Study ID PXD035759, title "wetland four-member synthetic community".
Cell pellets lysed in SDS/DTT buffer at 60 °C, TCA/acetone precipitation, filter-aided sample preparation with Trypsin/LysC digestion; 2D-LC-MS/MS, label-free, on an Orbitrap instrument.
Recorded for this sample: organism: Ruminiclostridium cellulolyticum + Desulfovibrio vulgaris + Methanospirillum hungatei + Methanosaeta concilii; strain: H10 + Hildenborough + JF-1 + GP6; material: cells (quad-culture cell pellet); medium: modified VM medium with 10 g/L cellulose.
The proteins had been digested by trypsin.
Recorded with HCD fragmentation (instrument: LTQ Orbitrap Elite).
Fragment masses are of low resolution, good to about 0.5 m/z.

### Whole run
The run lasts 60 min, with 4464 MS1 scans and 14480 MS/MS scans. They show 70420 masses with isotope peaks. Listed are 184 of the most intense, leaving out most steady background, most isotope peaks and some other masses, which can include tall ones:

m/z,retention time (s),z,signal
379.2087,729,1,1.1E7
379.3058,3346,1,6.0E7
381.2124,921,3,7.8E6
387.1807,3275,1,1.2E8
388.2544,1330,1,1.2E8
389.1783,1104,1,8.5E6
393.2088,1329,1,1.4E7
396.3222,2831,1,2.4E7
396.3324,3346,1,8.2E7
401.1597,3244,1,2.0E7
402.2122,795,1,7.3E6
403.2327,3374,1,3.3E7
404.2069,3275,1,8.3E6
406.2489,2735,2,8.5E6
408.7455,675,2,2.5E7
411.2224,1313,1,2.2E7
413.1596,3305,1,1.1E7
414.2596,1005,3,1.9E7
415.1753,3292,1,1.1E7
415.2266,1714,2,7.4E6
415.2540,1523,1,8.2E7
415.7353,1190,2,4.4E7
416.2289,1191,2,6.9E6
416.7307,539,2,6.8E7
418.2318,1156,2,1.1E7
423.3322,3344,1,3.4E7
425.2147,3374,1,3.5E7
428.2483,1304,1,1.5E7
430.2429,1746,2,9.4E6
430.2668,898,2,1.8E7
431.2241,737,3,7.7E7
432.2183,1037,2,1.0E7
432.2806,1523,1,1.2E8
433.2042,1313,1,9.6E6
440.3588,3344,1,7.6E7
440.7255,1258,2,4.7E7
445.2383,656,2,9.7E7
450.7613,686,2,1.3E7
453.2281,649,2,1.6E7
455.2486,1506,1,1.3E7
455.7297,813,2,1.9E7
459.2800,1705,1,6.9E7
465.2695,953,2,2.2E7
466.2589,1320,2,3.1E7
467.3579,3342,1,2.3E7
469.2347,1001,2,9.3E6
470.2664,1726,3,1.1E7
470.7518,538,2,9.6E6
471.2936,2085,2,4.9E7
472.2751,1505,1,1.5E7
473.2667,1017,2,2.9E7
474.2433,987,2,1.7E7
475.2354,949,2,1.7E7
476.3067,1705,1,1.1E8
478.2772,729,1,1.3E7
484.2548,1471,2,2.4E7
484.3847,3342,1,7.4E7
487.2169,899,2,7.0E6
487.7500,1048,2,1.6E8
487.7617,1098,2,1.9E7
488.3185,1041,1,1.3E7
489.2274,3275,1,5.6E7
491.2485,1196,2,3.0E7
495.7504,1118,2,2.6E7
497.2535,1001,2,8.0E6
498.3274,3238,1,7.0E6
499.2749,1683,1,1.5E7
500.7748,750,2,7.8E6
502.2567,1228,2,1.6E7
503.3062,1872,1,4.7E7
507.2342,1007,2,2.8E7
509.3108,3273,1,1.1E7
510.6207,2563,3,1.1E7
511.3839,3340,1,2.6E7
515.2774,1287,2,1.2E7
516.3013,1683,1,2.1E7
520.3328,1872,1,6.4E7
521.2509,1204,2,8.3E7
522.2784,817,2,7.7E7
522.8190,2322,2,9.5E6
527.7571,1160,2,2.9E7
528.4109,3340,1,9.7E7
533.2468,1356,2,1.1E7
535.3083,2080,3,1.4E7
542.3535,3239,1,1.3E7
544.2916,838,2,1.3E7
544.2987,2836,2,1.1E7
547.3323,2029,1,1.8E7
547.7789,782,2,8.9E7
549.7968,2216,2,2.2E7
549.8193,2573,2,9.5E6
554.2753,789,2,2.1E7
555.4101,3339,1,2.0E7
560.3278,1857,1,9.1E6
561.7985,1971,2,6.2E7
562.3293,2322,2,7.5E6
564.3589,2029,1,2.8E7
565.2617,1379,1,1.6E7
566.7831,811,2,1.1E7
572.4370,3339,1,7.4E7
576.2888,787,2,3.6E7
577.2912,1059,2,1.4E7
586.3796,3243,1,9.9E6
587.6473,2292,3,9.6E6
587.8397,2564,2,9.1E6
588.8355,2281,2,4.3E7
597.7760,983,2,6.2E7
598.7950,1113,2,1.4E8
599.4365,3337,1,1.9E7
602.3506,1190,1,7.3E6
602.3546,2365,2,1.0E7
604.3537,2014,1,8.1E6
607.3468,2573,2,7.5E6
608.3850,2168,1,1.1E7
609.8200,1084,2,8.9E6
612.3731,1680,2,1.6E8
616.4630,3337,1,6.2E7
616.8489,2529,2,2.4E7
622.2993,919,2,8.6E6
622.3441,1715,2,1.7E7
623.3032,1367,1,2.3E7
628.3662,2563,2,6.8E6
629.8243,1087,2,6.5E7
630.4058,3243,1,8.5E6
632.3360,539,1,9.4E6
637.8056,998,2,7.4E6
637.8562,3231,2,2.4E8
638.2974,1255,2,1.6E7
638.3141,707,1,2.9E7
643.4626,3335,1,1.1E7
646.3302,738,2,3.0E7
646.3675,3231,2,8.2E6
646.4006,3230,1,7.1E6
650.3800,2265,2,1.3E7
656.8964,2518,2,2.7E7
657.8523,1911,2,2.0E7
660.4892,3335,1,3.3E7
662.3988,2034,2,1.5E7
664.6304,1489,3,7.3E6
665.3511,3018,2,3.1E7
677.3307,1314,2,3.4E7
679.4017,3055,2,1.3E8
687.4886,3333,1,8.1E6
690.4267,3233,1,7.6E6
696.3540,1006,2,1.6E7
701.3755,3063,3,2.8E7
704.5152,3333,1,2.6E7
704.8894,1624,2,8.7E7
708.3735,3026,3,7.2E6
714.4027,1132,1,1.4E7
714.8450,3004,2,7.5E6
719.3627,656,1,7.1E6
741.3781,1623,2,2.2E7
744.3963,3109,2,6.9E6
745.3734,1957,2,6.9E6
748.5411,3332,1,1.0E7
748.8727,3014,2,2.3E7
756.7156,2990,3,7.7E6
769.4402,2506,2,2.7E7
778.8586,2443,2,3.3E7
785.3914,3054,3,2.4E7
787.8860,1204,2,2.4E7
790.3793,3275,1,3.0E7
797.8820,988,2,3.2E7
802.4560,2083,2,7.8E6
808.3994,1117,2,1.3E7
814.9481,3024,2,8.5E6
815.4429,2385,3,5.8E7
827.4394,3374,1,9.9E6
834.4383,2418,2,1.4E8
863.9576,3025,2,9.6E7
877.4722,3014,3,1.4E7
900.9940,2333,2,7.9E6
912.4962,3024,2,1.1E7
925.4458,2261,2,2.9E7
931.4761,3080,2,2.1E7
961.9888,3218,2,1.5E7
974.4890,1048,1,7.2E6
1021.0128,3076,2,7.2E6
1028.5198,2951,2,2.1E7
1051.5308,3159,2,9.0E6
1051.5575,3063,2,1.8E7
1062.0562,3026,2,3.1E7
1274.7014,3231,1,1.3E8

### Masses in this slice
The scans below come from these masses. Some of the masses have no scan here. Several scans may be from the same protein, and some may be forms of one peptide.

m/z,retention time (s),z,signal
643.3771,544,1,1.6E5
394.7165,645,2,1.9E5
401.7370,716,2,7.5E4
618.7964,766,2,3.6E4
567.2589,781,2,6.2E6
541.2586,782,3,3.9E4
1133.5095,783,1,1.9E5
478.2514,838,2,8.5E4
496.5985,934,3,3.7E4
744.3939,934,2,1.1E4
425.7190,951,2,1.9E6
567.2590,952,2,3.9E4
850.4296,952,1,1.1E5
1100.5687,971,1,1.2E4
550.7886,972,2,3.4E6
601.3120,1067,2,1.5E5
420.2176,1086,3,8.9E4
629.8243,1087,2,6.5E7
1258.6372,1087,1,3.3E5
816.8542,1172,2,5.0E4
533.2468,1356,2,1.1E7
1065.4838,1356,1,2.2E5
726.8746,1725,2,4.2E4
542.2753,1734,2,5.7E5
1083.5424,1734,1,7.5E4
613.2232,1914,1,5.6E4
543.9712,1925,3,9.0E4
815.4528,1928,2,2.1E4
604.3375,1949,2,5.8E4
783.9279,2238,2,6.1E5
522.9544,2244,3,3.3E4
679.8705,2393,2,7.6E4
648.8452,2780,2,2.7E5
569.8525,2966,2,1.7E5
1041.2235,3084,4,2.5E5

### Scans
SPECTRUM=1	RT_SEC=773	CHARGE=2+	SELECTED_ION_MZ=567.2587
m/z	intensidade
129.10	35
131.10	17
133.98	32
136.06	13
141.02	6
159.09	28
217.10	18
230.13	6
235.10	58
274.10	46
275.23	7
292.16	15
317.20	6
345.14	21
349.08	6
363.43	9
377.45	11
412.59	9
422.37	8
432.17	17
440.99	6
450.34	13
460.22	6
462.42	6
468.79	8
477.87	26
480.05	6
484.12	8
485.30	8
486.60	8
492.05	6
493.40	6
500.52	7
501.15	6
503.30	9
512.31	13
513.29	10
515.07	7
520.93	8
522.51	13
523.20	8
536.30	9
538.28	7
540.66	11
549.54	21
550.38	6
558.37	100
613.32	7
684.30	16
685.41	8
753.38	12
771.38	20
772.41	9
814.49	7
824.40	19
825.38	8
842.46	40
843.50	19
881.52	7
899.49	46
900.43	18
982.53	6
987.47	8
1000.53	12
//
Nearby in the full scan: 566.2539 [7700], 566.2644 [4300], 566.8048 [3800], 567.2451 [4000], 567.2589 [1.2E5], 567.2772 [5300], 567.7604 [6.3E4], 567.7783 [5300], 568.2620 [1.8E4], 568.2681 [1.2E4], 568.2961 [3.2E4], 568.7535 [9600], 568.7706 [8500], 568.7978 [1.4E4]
Best hit: KYGYTASAGTD
Match confidence: 99%
From: Peptidase C39-like domain-containing protein (Ccel_2796, B8I7M2)
Fragment ions: 133.98 y1, 235.10 y2, 349.08 b3, 512.31 b4, 613.32 b5, 684.30 b6, 771.38 b7, 899.49 b9, 1000.53 b10, 217.10 y2-18, 345.14 y4-18, 432.17 y5-18, 503.30 y6-18, 987.47 y10-18, 753.38 b7-18, 881.52 b9-18, 982.53 b10-18, 814.49 a8, 274.10 b2-18 or y3-18, 292.16 y3 or b2, 450.34 y5 or b9^2+, 824.40 b8-18 or y9-18, 842.46 y9 or b8, 558.37 p-18^2+, 136.06 Y immonium, 685.41 b6 isotope, 772.41 b7 isotope, 900.43 b9 isotope

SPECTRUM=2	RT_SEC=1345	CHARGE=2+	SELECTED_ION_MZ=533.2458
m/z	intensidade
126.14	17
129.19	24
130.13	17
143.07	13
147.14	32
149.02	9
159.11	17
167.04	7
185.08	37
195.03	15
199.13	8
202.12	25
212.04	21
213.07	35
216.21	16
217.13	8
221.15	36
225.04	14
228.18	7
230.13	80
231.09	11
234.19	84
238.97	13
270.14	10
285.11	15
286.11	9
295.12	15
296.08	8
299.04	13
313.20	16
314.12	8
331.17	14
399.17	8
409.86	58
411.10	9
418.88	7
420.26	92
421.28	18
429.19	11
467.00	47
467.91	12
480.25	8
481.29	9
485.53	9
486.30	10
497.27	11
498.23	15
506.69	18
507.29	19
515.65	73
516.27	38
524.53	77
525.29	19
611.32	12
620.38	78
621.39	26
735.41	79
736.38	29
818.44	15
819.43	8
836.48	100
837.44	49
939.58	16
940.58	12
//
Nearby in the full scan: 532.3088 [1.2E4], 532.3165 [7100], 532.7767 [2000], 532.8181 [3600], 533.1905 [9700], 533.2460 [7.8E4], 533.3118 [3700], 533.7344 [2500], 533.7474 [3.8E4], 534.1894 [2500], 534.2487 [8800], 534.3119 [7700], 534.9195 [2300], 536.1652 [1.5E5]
Best hit: DNTDSIWSK
Match confidence: 99%
From: Peptidase C39-like domain-containing protein (Ccel_2796, B8I7M2)
Fragment ions: 147.14 y1, 234.19 y2, 420.26 y3, 620.38 y5, 735.41 y6, 836.48 y7, 418.88 y7^2+, 230.13 b2, 331.17 b3, 129.19 y1-18, 216.21 y2-18, 818.44 y7-18, 212.04 b2-18, 213.07 b2-17, 313.20 b3-18, 429.19 b4-17, 202.12 a2, 524.53 p-18^2+, 159.11 W immonium, 421.28 y3 isotope, 621.39 y5 isotope, 736.38 y6 isotope, 837.44 y7 isotope

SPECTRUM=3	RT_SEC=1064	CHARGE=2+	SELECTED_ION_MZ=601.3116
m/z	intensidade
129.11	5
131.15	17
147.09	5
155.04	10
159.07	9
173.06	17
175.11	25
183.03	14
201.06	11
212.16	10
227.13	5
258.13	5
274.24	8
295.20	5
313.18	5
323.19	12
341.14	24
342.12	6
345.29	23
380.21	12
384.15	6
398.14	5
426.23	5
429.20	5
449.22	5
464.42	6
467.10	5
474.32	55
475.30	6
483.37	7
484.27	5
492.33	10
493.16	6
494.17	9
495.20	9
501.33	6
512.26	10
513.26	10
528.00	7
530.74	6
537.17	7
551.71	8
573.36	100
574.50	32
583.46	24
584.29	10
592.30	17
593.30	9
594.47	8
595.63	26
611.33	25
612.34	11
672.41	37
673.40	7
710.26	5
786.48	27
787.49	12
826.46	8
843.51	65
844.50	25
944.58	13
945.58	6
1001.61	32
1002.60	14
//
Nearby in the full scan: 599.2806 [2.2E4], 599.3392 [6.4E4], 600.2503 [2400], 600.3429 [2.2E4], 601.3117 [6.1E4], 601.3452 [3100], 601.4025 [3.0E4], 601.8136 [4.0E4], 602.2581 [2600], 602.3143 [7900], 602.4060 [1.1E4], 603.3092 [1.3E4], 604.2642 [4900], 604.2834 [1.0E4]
Best hit: EAGTGNVVEAVR
Match confidence: 99%
From: Pyridoxal 5'-phosphate synthase subunit PdxS (pdxS, B8I363)
Fragment ions: 175.11 y1, 274.24 y2, 345.29 y3, 474.32 y4, 573.36 y5, 672.41 y6, 786.48 y7, 843.51 y8, 944.58 y9, 1001.61 y10, 501.33 y10^2+, 201.06 b2, 258.13 b3, 826.46 y8-17, 183.03 b2-18, 341.14 b4-18, 398.14 b5-18, 512.26 b6-18, 513.26 b6-17, 611.33 b7-18, 173.06 a2, 592.30 p-18^2+, 475.30 y4 isotope, 574.50 y5 isotope, 673.40 y6 isotope, 787.49 y7 isotope, 844.50 y8 isotope, 945.58 y9 isotope, 1002.60 y10 isotope

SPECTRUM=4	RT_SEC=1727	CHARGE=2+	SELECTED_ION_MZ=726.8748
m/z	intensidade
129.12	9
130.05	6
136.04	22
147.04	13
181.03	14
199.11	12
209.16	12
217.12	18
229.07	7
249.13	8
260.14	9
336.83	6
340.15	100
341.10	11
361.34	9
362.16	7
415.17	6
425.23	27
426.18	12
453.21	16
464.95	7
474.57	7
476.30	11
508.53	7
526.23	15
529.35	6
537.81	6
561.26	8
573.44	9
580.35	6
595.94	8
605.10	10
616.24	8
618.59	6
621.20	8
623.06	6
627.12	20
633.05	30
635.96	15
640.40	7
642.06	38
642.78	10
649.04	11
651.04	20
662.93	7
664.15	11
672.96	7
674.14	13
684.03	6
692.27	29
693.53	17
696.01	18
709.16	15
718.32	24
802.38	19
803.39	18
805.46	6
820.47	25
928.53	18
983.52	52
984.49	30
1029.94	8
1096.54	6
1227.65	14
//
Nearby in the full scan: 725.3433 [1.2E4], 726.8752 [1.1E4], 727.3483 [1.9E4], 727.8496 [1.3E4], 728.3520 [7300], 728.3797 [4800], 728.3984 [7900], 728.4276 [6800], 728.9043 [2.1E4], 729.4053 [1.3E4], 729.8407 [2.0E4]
Best hit: no reliable match

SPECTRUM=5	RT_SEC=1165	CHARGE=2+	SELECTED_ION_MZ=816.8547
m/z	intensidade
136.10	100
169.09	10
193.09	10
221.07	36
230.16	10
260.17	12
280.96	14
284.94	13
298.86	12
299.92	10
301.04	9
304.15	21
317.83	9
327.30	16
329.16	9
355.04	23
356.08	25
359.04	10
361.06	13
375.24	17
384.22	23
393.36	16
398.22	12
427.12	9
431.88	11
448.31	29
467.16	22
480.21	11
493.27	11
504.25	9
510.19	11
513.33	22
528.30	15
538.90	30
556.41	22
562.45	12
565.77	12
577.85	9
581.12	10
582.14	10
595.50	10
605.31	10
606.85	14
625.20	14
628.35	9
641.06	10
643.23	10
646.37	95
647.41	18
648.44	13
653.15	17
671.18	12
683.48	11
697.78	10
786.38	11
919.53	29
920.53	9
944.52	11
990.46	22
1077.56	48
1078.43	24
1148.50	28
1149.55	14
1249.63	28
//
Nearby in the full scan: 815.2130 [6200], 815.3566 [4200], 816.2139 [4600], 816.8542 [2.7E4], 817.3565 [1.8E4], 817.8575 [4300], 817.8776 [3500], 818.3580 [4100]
Best hit: YGYTASAGTDPTKADD
Match confidence: 99%
From: Peptidase C39-like domain-containing protein (Ccel_2796, B8I7M2)
Fragment ions: 448.31 y4, 646.37 y6, 431.88 y8^2+, 919.53 y9, 990.46 y10, 1077.56 y11, 1148.50 y12, 1249.63 y13, 221.07 b2, 384.22 b3, 556.41 b5, 643.23 b6, 628.35 y6-18, 467.16 b4-18, 193.09 a2, 528.30 a5, 647.41 y6 isotope, 920.53 y9 isotope, 1078.43 y11 isotope, 1149.55 y12 isotope

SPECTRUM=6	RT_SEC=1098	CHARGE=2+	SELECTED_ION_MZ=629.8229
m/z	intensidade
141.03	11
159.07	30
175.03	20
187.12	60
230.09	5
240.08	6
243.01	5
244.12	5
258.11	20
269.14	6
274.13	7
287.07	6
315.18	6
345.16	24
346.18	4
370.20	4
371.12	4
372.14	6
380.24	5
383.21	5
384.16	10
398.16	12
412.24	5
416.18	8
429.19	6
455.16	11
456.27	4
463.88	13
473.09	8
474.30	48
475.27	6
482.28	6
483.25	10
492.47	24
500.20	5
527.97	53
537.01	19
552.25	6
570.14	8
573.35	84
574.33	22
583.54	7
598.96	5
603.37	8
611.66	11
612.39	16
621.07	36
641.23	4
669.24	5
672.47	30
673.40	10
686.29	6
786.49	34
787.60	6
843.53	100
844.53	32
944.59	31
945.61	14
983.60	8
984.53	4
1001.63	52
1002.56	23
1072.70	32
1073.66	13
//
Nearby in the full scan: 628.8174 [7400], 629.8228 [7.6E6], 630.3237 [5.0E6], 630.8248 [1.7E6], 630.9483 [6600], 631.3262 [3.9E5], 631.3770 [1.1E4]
Relative to scan 3, this peptide measures about 57.02 Da heavier. Recurring here: that scan's y3, y4, y5, y6, y7, y8, y9 and y10. Shifted by that mass: scan 3's b2 to 258.11 (b3 here), b3 to 315.18 (b4 here).
Best hit: GEAGTGNVVEAVR
Match confidence: 99%
From: Pyridoxal 5'-phosphate synthase subunit PdxS (pdxS, B8I363)
Fragment ions: 175.03 y1, 274.13 y2, 345.16 y3, 474.30 y4, 573.35 y5, 672.47 y6, 786.49 y7, 843.53 y8, 944.59 y9, 1001.63 y10, 1072.70 y11, 537.01 y11^2+, 187.12 b2, 258.11 b3, 315.18 b4, 416.18 b5, 686.29 b8, 463.88 y9-18^2+, 983.60 y10-18, 492.47 y10-18^2+, 527.97 y11-18^2+, 240.08 b3-18, 398.16 b5-18, 455.16 b6-18, 669.24 b8-17, 159.07 a2, 230.09 a3, 621.07 p-18^2+, 475.27 y4 isotope, 574.33 y5 isotope, 673.40 y6 isotope, 787.60 y7 isotope, 844.53 y8 isotope, 945.61 y9 isotope, 1002.56 y10 isotope, 1073.66 y11 isotope

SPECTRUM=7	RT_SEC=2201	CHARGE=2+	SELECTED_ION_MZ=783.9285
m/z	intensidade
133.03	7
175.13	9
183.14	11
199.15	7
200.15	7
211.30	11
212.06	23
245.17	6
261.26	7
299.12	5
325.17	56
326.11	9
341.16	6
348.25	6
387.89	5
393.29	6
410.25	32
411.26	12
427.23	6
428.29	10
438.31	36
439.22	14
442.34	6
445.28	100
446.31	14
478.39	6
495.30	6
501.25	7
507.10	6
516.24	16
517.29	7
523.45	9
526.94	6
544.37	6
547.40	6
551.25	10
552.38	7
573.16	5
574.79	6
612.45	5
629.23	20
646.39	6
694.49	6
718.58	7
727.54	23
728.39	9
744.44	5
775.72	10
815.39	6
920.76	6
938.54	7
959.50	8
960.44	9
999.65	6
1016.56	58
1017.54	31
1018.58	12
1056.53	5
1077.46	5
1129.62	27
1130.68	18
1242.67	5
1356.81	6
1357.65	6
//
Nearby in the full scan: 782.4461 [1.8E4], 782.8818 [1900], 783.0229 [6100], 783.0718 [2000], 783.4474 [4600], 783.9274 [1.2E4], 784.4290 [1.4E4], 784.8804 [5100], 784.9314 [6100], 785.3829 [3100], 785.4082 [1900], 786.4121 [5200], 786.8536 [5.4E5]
Best hit: IPNLIGGSADLAPSNK
Match confidence: 99%
From: Transketolase (Ccel_3415, B8I1R8)
Fragment ions: 261.26 y2, 348.25 y3, 445.28 y4, 516.24 y5, 629.23 y6, 744.44 y7, 815.39 y8, 959.50 y10, 1016.56 y11, 1129.62 y12, 1242.67 y13, 1356.81 y14, 727.54 y15^2+, 211.30 b2, 325.17 b3, 438.31 b4, 551.25 b5, 938.54 b10, 427.23 y4-18, 428.29 y4-17, 612.45 y6-17, 183.14 a2, 410.25 a4, 523.45 a5, 775.72 p-17^2+, 439.22 b4 isotope, 446.31 y4 isotope, 517.29 y5 isotope, 1017.54 y11 isotope, 1130.68 y12 isotope

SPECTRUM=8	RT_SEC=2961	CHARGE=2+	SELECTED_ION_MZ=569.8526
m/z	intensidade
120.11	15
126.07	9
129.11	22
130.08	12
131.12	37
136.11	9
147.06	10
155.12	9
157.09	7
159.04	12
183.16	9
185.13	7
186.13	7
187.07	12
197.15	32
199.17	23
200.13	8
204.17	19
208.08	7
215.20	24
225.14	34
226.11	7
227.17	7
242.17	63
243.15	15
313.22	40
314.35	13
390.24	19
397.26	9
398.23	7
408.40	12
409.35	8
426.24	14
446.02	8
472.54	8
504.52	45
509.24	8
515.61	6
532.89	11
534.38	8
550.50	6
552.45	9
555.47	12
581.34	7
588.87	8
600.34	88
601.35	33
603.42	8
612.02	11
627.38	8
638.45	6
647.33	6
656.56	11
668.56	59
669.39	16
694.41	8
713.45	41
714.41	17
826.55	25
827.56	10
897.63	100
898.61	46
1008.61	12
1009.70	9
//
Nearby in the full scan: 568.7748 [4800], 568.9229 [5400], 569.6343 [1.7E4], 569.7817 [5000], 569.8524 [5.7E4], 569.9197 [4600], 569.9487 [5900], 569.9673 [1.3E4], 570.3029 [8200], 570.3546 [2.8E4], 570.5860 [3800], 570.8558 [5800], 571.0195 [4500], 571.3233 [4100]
Best hit: IQAILPLWGK
Match confidence: 99%
From: DNA gyrase subunit B (gyrB, B8I3R7)
Fragment ions: 147.06 y1, 204.17 y2, 390.24 y3, 600.34 y5, 713.45 y6, 826.55 y7, 897.63 y8, 242.17 b2, 313.22 b3, 426.24 b4, 129.11 y1-18, 1008.61 y9-17, 225.14 b2-17, 408.40 b4-18, 159.04 W immonium, 601.35 y5 isotope, 714.41 y6 isotope, 827.56 y7 isotope, 898.61 y8 isotope, 1009.70 y9-17 isotope

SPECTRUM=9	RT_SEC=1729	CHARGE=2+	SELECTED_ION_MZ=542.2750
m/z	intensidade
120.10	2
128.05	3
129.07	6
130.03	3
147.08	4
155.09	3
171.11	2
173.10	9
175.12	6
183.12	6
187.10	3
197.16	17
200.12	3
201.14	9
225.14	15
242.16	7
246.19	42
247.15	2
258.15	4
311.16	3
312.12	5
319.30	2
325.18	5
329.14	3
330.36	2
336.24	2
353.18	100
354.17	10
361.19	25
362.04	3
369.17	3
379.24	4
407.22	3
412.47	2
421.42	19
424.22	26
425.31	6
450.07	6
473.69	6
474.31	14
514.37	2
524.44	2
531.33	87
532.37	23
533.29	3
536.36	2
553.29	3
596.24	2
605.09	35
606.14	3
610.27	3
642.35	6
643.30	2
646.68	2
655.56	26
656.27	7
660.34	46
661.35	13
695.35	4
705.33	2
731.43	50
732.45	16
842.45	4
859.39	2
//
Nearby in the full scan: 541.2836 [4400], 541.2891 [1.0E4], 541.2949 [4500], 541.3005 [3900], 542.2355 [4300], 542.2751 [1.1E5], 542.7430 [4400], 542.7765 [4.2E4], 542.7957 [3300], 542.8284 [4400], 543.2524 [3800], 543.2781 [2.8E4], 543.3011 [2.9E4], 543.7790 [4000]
Best hit: [Gln->pyro-Glu]-QLQAEGIDAR
Match confidence: 99%
From: Transketolase (Ccel_3415, B8I1R8)
Fragment ions: 175.12 y1, 246.19 y2, 361.19 y3, 474.31 y4, 531.33 y5, 660.34 y6, 731.43 y7, 859.39 y8, 225.14 b2, 353.18 b3, 424.22 b4, 553.29 b5, 610.27 b6, 514.37 y5-17, 642.35 y6-18, 842.45 y8-17, 421.42 y8-18^2+, 336.24 b3-17, 407.22 b4-17, 705.33 b7-18, 197.16 a2, 325.18 a3, 695.35 a7, 354.17 b3 isotope, 362.04 y3 isotope, 425.31 b4 isotope, 532.37 y5 isotope, 661.35 y6 isotope, 732.45 y7 isotope

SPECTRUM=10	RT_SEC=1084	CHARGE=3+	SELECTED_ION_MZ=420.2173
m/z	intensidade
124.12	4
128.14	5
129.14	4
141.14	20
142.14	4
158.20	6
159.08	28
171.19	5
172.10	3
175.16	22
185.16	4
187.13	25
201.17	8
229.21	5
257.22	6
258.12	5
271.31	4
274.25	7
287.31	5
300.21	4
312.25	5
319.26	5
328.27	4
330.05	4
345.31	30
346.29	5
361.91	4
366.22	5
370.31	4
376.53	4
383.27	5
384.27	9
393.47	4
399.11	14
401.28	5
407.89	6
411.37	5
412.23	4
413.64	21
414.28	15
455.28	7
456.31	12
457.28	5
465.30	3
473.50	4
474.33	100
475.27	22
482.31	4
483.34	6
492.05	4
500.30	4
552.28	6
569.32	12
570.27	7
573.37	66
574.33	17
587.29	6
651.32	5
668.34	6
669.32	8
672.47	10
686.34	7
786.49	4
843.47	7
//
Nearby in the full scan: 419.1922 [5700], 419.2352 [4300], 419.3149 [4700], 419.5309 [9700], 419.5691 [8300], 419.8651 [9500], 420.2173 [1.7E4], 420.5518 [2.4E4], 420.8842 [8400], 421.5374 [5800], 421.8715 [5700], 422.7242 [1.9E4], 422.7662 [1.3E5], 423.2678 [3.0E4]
The same neutral mass as scan 6, at another charge and at about the same time. The peaks in common include that scan's y1, y2, y3, y4, y5, y6, y7 and y8.
Best hit: GEAGTGNVVEAVR
Match confidence: 99%
From: Pyridoxal 5'-phosphate synthase subunit PdxS (pdxS, B8I363)
Fragment ions: 175.16 y1, 274.25 y2, 345.31 y3, 474.33 y4, 573.37 y5, 672.47 y6, 786.49 y7, 843.47 y8, 187.13 b2, 587.29 b7, 686.34 b8, 257.22 y2-17, 456.31 y4-18, 455.28 b6-18, 569.32 b7-18, 668.34 b8-18, 384.27 b9-18^2+, 159.08 a2, 414.28 p-18^3+, 475.27 y4 isotope, 574.33 y5 isotope

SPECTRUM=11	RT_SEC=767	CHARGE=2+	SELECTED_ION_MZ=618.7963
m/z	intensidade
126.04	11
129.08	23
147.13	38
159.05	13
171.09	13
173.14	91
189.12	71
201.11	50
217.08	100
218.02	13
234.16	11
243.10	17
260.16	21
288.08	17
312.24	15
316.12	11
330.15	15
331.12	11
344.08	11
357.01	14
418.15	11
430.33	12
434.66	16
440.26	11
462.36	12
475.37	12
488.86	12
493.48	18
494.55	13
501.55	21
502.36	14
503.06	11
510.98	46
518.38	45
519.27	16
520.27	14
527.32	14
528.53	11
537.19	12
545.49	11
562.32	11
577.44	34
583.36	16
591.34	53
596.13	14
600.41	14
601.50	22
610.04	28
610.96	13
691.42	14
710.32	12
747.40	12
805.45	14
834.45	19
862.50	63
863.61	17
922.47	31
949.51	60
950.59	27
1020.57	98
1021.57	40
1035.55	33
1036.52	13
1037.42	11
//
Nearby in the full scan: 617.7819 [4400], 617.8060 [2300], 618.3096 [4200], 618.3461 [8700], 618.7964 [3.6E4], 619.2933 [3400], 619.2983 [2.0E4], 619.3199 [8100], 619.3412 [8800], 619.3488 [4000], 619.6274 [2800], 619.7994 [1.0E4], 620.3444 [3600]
Best hit: unknown

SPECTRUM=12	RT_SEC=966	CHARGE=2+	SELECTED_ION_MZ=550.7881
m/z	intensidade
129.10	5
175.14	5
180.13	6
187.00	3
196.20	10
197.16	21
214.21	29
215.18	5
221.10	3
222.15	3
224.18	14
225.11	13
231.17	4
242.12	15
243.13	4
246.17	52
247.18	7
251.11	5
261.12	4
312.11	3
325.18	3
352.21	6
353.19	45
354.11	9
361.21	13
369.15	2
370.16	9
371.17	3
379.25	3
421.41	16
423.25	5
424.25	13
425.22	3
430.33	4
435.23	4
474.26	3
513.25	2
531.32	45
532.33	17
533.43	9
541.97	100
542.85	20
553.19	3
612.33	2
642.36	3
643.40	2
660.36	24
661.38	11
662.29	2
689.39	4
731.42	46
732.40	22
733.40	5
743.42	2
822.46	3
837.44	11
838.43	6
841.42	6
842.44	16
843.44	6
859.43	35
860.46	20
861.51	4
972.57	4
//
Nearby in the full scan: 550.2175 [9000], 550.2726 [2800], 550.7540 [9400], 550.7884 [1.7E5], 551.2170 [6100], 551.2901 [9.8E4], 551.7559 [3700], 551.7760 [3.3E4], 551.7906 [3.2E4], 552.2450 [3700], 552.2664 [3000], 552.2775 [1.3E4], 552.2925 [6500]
Compared with scan 9, the neutral mass is about 17.03 Da heavier. Recurring here: that scan's y1, y2, y3, y4, y5, y6, y7 and y8. Shifted by that mass: that scan's b2 to 242.12, b3 to 370.16.
Best hit: QLQAEGIDAR
Match confidence: 99%
From: Transketolase (Ccel_3415, B8I1R8)
Fragment ions: 175.14 y1, 246.17 y2, 361.21 y3, 474.26 y4, 531.32 y5, 660.36 y6, 731.42 y7, 859.43 y8, 430.33 y8^2+, 972.57 y9, 242.12 b2, 370.16 b3, 513.25 y5-18, 642.36 y6-18, 841.42 y8-18, 842.44 y8-17, 421.41 y8-18^2+, 224.18 b2-18, 352.21 b3-18, 353.19 b3-17, 423.25 b4-18, 424.25 b4-17, 553.19 b5-17, 837.44 b8-18, 214.21 a2, 541.97 p-18^2+, 354.11 b3-17 isotope, 371.17 b3 isotope, 425.22 b4-17 isotope, 532.33 y5 isotope, 661.38 y6 isotope, 732.40 y7 isotope, 843.44 y8-17 isotope, 860.46 y8 isotope

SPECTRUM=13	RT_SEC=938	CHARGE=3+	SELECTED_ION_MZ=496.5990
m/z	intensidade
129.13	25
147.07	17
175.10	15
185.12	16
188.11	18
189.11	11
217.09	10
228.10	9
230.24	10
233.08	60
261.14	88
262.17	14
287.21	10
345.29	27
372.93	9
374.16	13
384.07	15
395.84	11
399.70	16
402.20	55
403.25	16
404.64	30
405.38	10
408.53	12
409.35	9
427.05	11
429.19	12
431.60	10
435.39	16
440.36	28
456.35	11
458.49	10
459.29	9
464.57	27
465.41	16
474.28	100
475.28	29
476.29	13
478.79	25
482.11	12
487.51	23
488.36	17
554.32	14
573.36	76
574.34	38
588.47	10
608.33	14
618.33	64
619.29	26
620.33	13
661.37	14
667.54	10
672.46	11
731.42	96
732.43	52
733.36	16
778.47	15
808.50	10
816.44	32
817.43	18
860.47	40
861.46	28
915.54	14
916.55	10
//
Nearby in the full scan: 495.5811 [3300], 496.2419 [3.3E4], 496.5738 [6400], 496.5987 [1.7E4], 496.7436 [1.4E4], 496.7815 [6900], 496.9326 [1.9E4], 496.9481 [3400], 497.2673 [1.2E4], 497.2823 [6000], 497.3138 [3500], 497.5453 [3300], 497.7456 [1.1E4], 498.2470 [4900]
Against scan 6, this peptide measures about 229.14 Da heavier. Shared peaks include scan 6's y1, y3, y4, y5 and y6. Shifted by that mass: scan 6's b8 to 915.54 (b10 here).
Best hit: TKGEAGTGNVVEAVR
Match confidence: 95%
From: Pyridoxal 5'-phosphate synthase subunit PdxS (pdxS, B8I363)
Fragment ions: 175.10 y1, 345.29 y3, 474.28 y4, 573.36 y5, 672.46 y6, 230.24 b2, 287.21 b3, 816.44 b9, 915.54 b10, 458.49 b10^2+, 456.35 y4-18, 475.28 y4 isotope, 574.34 y5 isotope, 817.43 b9 isotope, 916.55 b10 isotope

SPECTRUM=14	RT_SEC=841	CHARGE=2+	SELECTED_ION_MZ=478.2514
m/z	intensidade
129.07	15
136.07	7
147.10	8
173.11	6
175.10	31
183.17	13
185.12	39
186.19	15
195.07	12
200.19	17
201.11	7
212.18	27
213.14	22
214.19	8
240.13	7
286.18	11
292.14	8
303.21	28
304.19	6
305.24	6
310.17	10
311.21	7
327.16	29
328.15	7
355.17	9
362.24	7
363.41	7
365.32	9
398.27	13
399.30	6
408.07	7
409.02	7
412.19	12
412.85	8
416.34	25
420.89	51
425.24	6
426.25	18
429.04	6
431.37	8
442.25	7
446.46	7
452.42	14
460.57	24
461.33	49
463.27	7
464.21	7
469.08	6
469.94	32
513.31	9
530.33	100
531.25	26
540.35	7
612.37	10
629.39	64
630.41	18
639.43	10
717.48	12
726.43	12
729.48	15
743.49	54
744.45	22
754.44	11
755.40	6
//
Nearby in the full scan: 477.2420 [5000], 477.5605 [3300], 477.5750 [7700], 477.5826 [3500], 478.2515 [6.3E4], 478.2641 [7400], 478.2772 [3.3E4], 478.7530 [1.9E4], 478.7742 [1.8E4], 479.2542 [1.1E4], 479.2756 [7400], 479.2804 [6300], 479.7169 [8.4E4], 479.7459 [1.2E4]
Best hit: DPNVNIQR
Match confidence: 99%
From: DNA gyrase subunit B (gyrB, B8I3R7)
Fragment ions: 175.10 y1, 303.21 y2, 416.34 y3, 530.33 y4, 629.39 y5, 743.49 y6, 420.89 y7^2+, 213.14 b2, 327.16 b3, 426.25 b4, 540.35 b5, 286.18 y2-17, 513.31 y4-17, 612.37 y5-17, 726.43 y6-17, 195.07 b2-18, 310.17 b3-17, 185.12 a2, 398.27 y3-18 or a4, 531.25 y4 isotope, 630.41 y5 isotope, 744.45 y6 isotope

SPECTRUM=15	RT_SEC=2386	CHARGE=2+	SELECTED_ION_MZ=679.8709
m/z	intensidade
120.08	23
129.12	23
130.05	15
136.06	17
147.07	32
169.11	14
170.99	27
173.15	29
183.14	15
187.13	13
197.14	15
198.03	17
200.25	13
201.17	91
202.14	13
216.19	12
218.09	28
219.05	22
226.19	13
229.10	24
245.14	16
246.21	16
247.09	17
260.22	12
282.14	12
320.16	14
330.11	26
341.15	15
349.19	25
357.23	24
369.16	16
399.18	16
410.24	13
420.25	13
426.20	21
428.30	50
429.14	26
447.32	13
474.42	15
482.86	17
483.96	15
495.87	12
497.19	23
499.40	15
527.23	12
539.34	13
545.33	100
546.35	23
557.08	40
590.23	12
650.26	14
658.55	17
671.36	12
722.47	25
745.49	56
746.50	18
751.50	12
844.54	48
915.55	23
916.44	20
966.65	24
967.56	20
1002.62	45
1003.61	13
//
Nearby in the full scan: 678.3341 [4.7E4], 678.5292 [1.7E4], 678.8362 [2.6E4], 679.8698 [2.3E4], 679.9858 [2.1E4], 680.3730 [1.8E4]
Best hit: DIQSAVSIPVMAK
Match confidence: 99%
From: Pyridoxal 5'-phosphate synthase subunit PdxS (pdxS, B8I363)
Fragment ions: 147.07 y1, 218.09 y2, 349.19 y3, 545.33 y5, 658.55 y6, 745.49 y7, 844.54 y8, 915.55 y9, 1002.62 y10, 229.10 b2, 357.23 b3, 129.12 y1-18, 426.20 b4-18, 497.19 b5-18, 201.17 a2, 546.35 y5 isotope, 746.50 y7 isotope, 1003.61 y10 isotope

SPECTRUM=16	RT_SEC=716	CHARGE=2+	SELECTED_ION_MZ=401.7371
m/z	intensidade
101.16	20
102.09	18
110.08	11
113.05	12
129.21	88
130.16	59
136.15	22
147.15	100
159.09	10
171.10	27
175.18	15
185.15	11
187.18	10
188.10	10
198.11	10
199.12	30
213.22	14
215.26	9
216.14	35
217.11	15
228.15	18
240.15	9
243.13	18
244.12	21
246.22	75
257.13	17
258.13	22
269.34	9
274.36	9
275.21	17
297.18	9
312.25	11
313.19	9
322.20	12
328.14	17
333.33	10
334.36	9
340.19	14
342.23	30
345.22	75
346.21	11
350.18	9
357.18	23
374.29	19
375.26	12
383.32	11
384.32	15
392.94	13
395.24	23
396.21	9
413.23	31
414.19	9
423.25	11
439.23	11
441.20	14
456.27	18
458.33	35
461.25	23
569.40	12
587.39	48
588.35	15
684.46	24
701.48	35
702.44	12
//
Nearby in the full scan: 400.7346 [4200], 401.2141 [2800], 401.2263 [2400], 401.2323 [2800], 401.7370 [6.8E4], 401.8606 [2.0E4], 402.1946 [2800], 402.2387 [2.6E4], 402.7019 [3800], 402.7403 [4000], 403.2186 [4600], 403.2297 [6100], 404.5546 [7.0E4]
Best hit: TNEIVVK
Match confidence: 99%
From: Flagellar protein FlaG protein (Ccel_0104, B8I4D8)
Fragment ions: 147.15 y1, 246.22 y2, 458.33 y4, 587.39 y5, 701.48 y6, 216.14 b2, 129.21 y1-18, 569.40 y5-18, 684.46 y6-17, 198.11 b2-18, 199.12 b2-17, 328.14 b3-17, 441.20 b4-17, 345.22 y3 or b3, 392.94 p-18^2+, 588.35 y5 isotope, 702.44 y6 isotope

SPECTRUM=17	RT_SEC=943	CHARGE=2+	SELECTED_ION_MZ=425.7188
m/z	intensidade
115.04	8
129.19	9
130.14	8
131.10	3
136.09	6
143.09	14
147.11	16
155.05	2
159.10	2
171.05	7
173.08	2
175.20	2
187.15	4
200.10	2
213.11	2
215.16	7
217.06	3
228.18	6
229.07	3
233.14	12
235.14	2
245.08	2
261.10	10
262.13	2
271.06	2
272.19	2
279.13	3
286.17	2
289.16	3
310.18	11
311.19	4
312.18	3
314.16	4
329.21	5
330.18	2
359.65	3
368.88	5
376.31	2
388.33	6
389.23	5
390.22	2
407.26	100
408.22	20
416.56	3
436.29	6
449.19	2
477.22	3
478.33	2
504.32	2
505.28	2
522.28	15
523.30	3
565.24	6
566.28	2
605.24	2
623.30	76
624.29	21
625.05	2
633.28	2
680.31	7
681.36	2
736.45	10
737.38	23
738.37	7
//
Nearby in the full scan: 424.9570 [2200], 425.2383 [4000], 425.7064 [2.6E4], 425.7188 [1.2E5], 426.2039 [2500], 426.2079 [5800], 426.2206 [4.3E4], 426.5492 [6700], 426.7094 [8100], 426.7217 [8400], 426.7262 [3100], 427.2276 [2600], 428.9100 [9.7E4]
Best hit: GGITDPYK
Match confidence: 99%
From: Peptidase C39-like domain-containing protein (Ccel_2796, B8I7M2)
Fragment ions: 147.11 y1, 310.18 y2, 407.26 y3, 522.28 y4, 623.30 y5, 736.45 y6, 115.04 b2, 228.18 b3, 329.21 b4, 129.19 y1-18, 200.10 a3, 136.09 Y immonium, 408.22 y3 isotope, 624.29 y5 isotope

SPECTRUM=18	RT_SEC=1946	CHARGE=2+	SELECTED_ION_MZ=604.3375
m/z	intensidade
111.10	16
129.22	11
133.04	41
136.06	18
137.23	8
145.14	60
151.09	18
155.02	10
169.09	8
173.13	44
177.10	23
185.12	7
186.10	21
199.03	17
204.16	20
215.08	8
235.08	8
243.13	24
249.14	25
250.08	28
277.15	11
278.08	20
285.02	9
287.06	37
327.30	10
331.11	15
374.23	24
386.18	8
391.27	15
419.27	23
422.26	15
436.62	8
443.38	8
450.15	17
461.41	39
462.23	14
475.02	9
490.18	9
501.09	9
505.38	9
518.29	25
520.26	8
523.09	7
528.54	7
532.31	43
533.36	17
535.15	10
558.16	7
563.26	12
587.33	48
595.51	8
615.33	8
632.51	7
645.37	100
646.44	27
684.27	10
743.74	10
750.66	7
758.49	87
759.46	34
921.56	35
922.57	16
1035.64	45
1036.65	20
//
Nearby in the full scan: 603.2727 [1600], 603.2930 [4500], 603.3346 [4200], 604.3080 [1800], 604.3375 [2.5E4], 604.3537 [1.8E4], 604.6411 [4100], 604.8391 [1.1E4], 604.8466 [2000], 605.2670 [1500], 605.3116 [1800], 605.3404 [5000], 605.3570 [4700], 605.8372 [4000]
Best hit: TANYLIASGLGK
Match confidence: 99%
From: AMP-dependent synthetase and ligase (Ccel_1469, B8I1Z7)
Fragment ions: 204.16 y2, 374.23 y4, 532.31 y6, 645.37 y7, 758.49 y8, 921.56 y9, 1035.64 y10, 518.29 y10^2+, 173.13 b2, 287.06 b3, 450.15 b4, 563.26 b5, 186.10 y2-18, 155.02 b2-18, 145.14 a2, 422.26 a4, 461.41 y5 or y9^2+, 595.51 p-18^2+, 136.06 Y immonium, 533.36 y6 isotope, 646.44 y7 isotope, 759.46 y8 isotope, 922.57 y9 isotope, 1036.65 y10 isotope

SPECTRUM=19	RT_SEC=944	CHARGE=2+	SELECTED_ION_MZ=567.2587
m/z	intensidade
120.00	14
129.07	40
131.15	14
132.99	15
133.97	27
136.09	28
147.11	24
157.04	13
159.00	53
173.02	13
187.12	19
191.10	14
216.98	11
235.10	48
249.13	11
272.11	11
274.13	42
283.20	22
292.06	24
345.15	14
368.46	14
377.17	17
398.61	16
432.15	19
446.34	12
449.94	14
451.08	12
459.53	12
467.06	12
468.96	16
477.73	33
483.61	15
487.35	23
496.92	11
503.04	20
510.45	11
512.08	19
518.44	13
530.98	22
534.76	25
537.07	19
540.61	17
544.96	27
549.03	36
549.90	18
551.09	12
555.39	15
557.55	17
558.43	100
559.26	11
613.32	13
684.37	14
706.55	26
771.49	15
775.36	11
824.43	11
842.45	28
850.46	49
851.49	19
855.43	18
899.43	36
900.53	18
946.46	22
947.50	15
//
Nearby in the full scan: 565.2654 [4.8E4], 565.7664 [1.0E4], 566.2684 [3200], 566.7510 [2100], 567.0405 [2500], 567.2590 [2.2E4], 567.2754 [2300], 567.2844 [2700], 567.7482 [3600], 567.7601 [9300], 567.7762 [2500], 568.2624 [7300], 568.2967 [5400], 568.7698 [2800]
Same precursor as scan 1, but 3 min later. The peaks in common include that scan's b4, b5, b6, b7, b9, y1 and y2.
Best hit: KYGYTASAGTD
Match confidence: 99%
From: Peptidase C39-like domain-containing protein (Ccel_2796, B8I7M2)
Fragment ions: 133.97 y1, 235.10 y2, 512.08 b4, 613.32 b5, 684.37 b6, 771.49 b7, 899.43 b9, 345.15 y4-18, 432.15 y5-18, 274.13 b2-18, 292.06 y3 or b2, 824.43 b8-18 or y9-18, 842.45 y9 or b8, 558.43 p-18^2+, 136.09 Y immonium, 900.53 b9 isotope

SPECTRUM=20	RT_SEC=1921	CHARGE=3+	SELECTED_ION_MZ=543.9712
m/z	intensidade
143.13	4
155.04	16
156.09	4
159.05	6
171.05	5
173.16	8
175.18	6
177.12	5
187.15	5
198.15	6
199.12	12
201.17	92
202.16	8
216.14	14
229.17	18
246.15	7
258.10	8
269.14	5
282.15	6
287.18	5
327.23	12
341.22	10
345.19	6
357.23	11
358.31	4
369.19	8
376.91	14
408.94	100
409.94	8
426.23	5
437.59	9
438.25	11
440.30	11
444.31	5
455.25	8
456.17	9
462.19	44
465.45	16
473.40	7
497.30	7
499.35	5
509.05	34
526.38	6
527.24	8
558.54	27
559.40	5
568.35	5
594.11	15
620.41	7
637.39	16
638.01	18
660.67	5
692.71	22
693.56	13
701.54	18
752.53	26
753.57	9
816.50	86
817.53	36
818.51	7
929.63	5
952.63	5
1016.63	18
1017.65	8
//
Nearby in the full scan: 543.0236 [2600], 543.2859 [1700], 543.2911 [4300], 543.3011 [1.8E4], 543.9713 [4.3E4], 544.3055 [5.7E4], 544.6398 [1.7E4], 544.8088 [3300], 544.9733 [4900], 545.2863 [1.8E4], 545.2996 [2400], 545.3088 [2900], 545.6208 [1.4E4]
Compared with scan 15, this peptide measures about 271.16 Da heavier. The peaks in common include that scan's b2 and b3. Shifted by that mass: that scan's y3 to 620.41 (y5 here), y5 to 816.50 (y7 here), y6 to 929.63 (y8 here), y7 to 1016.63 (y9 here).
Best hit: DIQSAVSIPVM[Oxidation]AKVR
Match confidence: 99%
From: Pyridoxal 5'-phosphate synthase subunit PdxS (pdxS, B8I363)
Fragment ions: 175.18 y1, 473.40 y4, 620.41 y5, 816.50 y7, 408.94 y7^2+, 929.63 y8, 465.45 y8^2+, 1016.63 y9, 509.05 y9^2+, 558.54 y10^2+, 594.11 y11^2+, 637.39 y12^2+, 229.17 b2, 357.23 b3, 444.31 b4, 455.25 y4-18, 426.23 b4-18, 201.17 a2, 701.54 y13^2+ or y6-18, 817.53 y7 isotope, 1017.65 y9 isotope

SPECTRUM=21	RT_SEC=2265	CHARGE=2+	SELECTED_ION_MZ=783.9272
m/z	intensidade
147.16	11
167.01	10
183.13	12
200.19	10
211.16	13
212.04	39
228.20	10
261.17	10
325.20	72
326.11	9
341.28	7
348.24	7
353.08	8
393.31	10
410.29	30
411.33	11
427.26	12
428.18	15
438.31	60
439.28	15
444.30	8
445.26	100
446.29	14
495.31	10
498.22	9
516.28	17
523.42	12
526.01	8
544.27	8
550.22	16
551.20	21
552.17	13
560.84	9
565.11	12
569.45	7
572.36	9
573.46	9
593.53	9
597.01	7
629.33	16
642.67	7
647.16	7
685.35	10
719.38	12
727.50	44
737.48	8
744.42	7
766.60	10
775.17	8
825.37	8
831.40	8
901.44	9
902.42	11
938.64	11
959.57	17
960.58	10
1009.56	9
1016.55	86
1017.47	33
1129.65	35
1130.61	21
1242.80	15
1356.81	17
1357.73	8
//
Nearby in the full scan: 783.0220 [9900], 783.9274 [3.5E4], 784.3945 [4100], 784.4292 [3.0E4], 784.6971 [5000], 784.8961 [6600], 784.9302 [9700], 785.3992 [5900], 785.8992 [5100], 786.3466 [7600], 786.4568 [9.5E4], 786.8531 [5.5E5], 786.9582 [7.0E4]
The same precursor as scan 7. Recurring here: that scan's y6, y7, y10, y11, y12, y13, y14 and y15^2+.
Best hit: IPNLIGGSADLAPSNK
Match confidence: 99%
From: Transketolase (Ccel_3415, B8I1R8)
Fragment ions: 147.16 y1, 261.17 y2, 348.24 y3, 445.26 y4, 516.28 y5, 629.33 y6, 744.42 y7, 902.42 y9, 959.57 y10, 1016.55 y11, 1129.65 y12, 1242.80 y13, 1356.81 y14, 727.50 y15^2+, 211.16 b2, 325.20 b3, 438.31 b4, 938.64 b10, 427.26 y4-18, 428.18 y4-17, 498.22 y5-18, 183.13 a2, 410.29 a4, 523.42 a5, 775.17 p-18^2+, 439.28 b4 isotope, 446.29 y4 isotope, 960.58 y10 isotope, 1017.47 y11 isotope, 1130.61 y12 isotope, 1357.73 y14 isotope

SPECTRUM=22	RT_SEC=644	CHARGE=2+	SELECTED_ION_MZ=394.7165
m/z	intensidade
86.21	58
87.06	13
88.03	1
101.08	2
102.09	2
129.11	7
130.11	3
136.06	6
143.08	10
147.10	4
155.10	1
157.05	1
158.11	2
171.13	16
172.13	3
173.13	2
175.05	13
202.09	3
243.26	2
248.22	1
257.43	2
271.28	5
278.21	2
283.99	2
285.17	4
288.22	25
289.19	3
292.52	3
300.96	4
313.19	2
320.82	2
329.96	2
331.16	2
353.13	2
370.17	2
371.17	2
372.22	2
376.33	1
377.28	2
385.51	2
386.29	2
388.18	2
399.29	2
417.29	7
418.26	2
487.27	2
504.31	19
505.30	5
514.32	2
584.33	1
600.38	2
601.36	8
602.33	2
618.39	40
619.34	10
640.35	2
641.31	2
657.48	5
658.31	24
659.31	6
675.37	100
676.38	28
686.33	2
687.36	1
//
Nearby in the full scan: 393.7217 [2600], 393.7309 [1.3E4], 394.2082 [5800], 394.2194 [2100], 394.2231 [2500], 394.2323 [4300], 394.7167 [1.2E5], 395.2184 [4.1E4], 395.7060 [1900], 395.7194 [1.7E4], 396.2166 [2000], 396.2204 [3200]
Best hit: LGNSEIR
Match confidence: 99%
From: DNA gyrase subunit B (gyrB, B8I3R7)
Fragment ions: 175.05 y1, 288.22 y2, 417.29 y3, 504.31 y4, 618.39 y5, 675.37 y6, 171.13 b2, 285.17 b3, 372.22 b4, 158.11 y1-17, 271.28 y2-17, 399.29 y3-18, 601.36 y5-17, 658.31 y6-17, 143.08 a2, 418.26 y3 isotope, 505.30 y4 isotope, 602.33 y5-17 isotope, 619.34 y5 isotope, 659.31 y6-17 isotope, 676.38 y6 isotope

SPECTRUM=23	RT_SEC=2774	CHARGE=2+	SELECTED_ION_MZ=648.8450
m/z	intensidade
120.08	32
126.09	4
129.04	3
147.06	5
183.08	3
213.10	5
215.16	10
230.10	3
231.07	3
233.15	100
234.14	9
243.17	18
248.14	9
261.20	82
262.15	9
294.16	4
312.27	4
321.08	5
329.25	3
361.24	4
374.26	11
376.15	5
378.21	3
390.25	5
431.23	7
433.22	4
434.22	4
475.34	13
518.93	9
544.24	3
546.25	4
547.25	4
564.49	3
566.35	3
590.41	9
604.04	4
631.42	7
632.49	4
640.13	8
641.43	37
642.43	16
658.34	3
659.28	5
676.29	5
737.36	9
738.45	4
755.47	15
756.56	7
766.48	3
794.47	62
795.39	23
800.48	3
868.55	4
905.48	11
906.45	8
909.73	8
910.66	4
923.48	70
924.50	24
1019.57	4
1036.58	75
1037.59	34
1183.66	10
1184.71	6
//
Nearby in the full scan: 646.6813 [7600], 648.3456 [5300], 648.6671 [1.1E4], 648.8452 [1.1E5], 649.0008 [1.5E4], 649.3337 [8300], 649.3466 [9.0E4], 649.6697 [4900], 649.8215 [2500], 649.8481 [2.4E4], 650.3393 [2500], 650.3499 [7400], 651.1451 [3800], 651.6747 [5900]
Best hit: LFIEGFDNITK
Match confidence: 99%
From: Phospholipid/glycerol acyltransferase (Ccel_1316, B8I172)
Fragment ions: 147.06 y1, 248.14 y2, 361.24 y3, 475.34 y4, 590.41 y5, 737.36 y6, 794.47 y7, 923.48 y8, 1036.58 y9, 518.93 y9^2+, 1183.66 y10, 261.20 b2, 374.26 b3, 230.10 y2-18, 905.48 y8-18, 1019.57 y9-17, 243.17 b2-18, 233.15 a2, 640.13 p-18^2+, 120.08 F immonium, 738.45 y6 isotope, 795.39 y7 isotope, 924.50 y8 isotope, 1037.59 y9 isotope, 1184.71 y10 isotope

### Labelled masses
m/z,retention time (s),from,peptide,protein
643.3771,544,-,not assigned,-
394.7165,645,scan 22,LGNSEIR,gyrB
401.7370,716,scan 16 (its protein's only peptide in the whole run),TNEIVVK,Flagellar protein FlaG protein (B8I4D8) (rests on one peptide)
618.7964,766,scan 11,not assigned,-
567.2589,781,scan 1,KYGYTASAGTD,Peptidase C39-like domain-containing protein (B8I7M2)
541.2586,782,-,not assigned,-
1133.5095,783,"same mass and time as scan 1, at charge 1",KYGYTASAGTD,Peptidase C39-like domain-containing protein (B8I7M2)
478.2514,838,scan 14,DPNVNIQR,gyrB
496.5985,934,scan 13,TKGEAGTGNVVEAVR,pdxS
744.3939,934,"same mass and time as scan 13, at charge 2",TKGEAGTGNVVEAVR,pdxS
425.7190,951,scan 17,GGITDPYK,Peptidase C39-like domain-containing protein (B8I7M2)
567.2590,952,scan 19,KYGYTASAGTD,Peptidase C39-like domain-containing protein (B8I7M2)
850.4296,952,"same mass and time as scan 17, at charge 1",GGITDPYK,Peptidase C39-like domain-containing protein (B8I7M2)
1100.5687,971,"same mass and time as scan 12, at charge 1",QLQAEGIDAR,Transketolase (B8I1R8)
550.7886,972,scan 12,QLQAEGIDAR,Transketolase (B8I1R8)
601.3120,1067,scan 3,EAGTGNVVEAVR,pdxS
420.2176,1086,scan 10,GEAGTGNVVEAVR,pdxS
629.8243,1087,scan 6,GEAGTGNVVEAVR,pdxS
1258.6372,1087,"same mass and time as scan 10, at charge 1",GEAGTGNVVEAVR,pdxS
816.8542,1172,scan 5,YGYTASAGTDPTKADD,Peptidase C39-like domain-containing protein (B8I7M2)
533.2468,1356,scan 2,DNTDSIWSK,Peptidase C39-like domain-containing protein (B8I7M2)
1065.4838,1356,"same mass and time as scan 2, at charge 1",DNTDSIWSK,Peptidase C39-like domain-containing protein (B8I7M2)
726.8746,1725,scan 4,not assigned,-
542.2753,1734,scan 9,[Gln->pyro-Glu]-QLQAEGIDAR,Transketolase (B8I1R8)
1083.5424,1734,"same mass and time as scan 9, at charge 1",[Gln->pyro-Glu]-QLQAEGIDAR,Transketolase (B8I1R8)
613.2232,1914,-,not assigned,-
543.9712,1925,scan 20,DIQSAVSIPVM[Oxidation]AKVR,pdxS
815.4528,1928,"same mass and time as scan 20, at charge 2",DIQSAVSIPVM[Oxidation]AKVR,pdxS
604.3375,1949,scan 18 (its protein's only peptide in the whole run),TANYLIASGLGK,AMP-dependent synthetase and ligase (B8I1Z7) (rests on one peptide)
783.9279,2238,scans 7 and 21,IPNLIGGSADLAPSNK,Transketolase (B8I1R8)
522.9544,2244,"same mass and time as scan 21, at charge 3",IPNLIGGSADLAPSNK,Transketolase (B8I1R8)
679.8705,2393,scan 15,DIQSAVSIPVMAK,pdxS
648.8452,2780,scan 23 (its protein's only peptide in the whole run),LFIEGFDNITK,Phospholipid/glycerol acyltransferase (B8I172) (rests on one peptide)
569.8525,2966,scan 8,IQAILPLWGK,gyrB
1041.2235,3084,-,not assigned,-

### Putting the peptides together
- Scans 1, 2, 5, 17 and 19: 4 peptides of Peptidase C39-like domain-containing protein (Ccel_2796, B8I7M2). These scans cover residues 51-59, 204-211 and 283-299 of its 403 residues.
- Scans 3, 6, 10, 13, 15 and 20: 5 peptides of Pyridoxal 5'-phosphate synthase subunit PdxS (pdxS, B8I363). These scans cover residues 67-81 and 146-160 of its 292 residues.
- Scans 7, 9, 12 and 21: 2 peptides of Transketolase (Ccel_3415, B8I1R8). These scans cover residues 370-385 and 567-576 of its 662 residues.
- Scans 8, 14 and 22: 3 peptides of DNA gyrase subunit B (gyrB, B8I3R7). These scans cover residues 345-351, 445-454 and 569-576 of its 642 residues.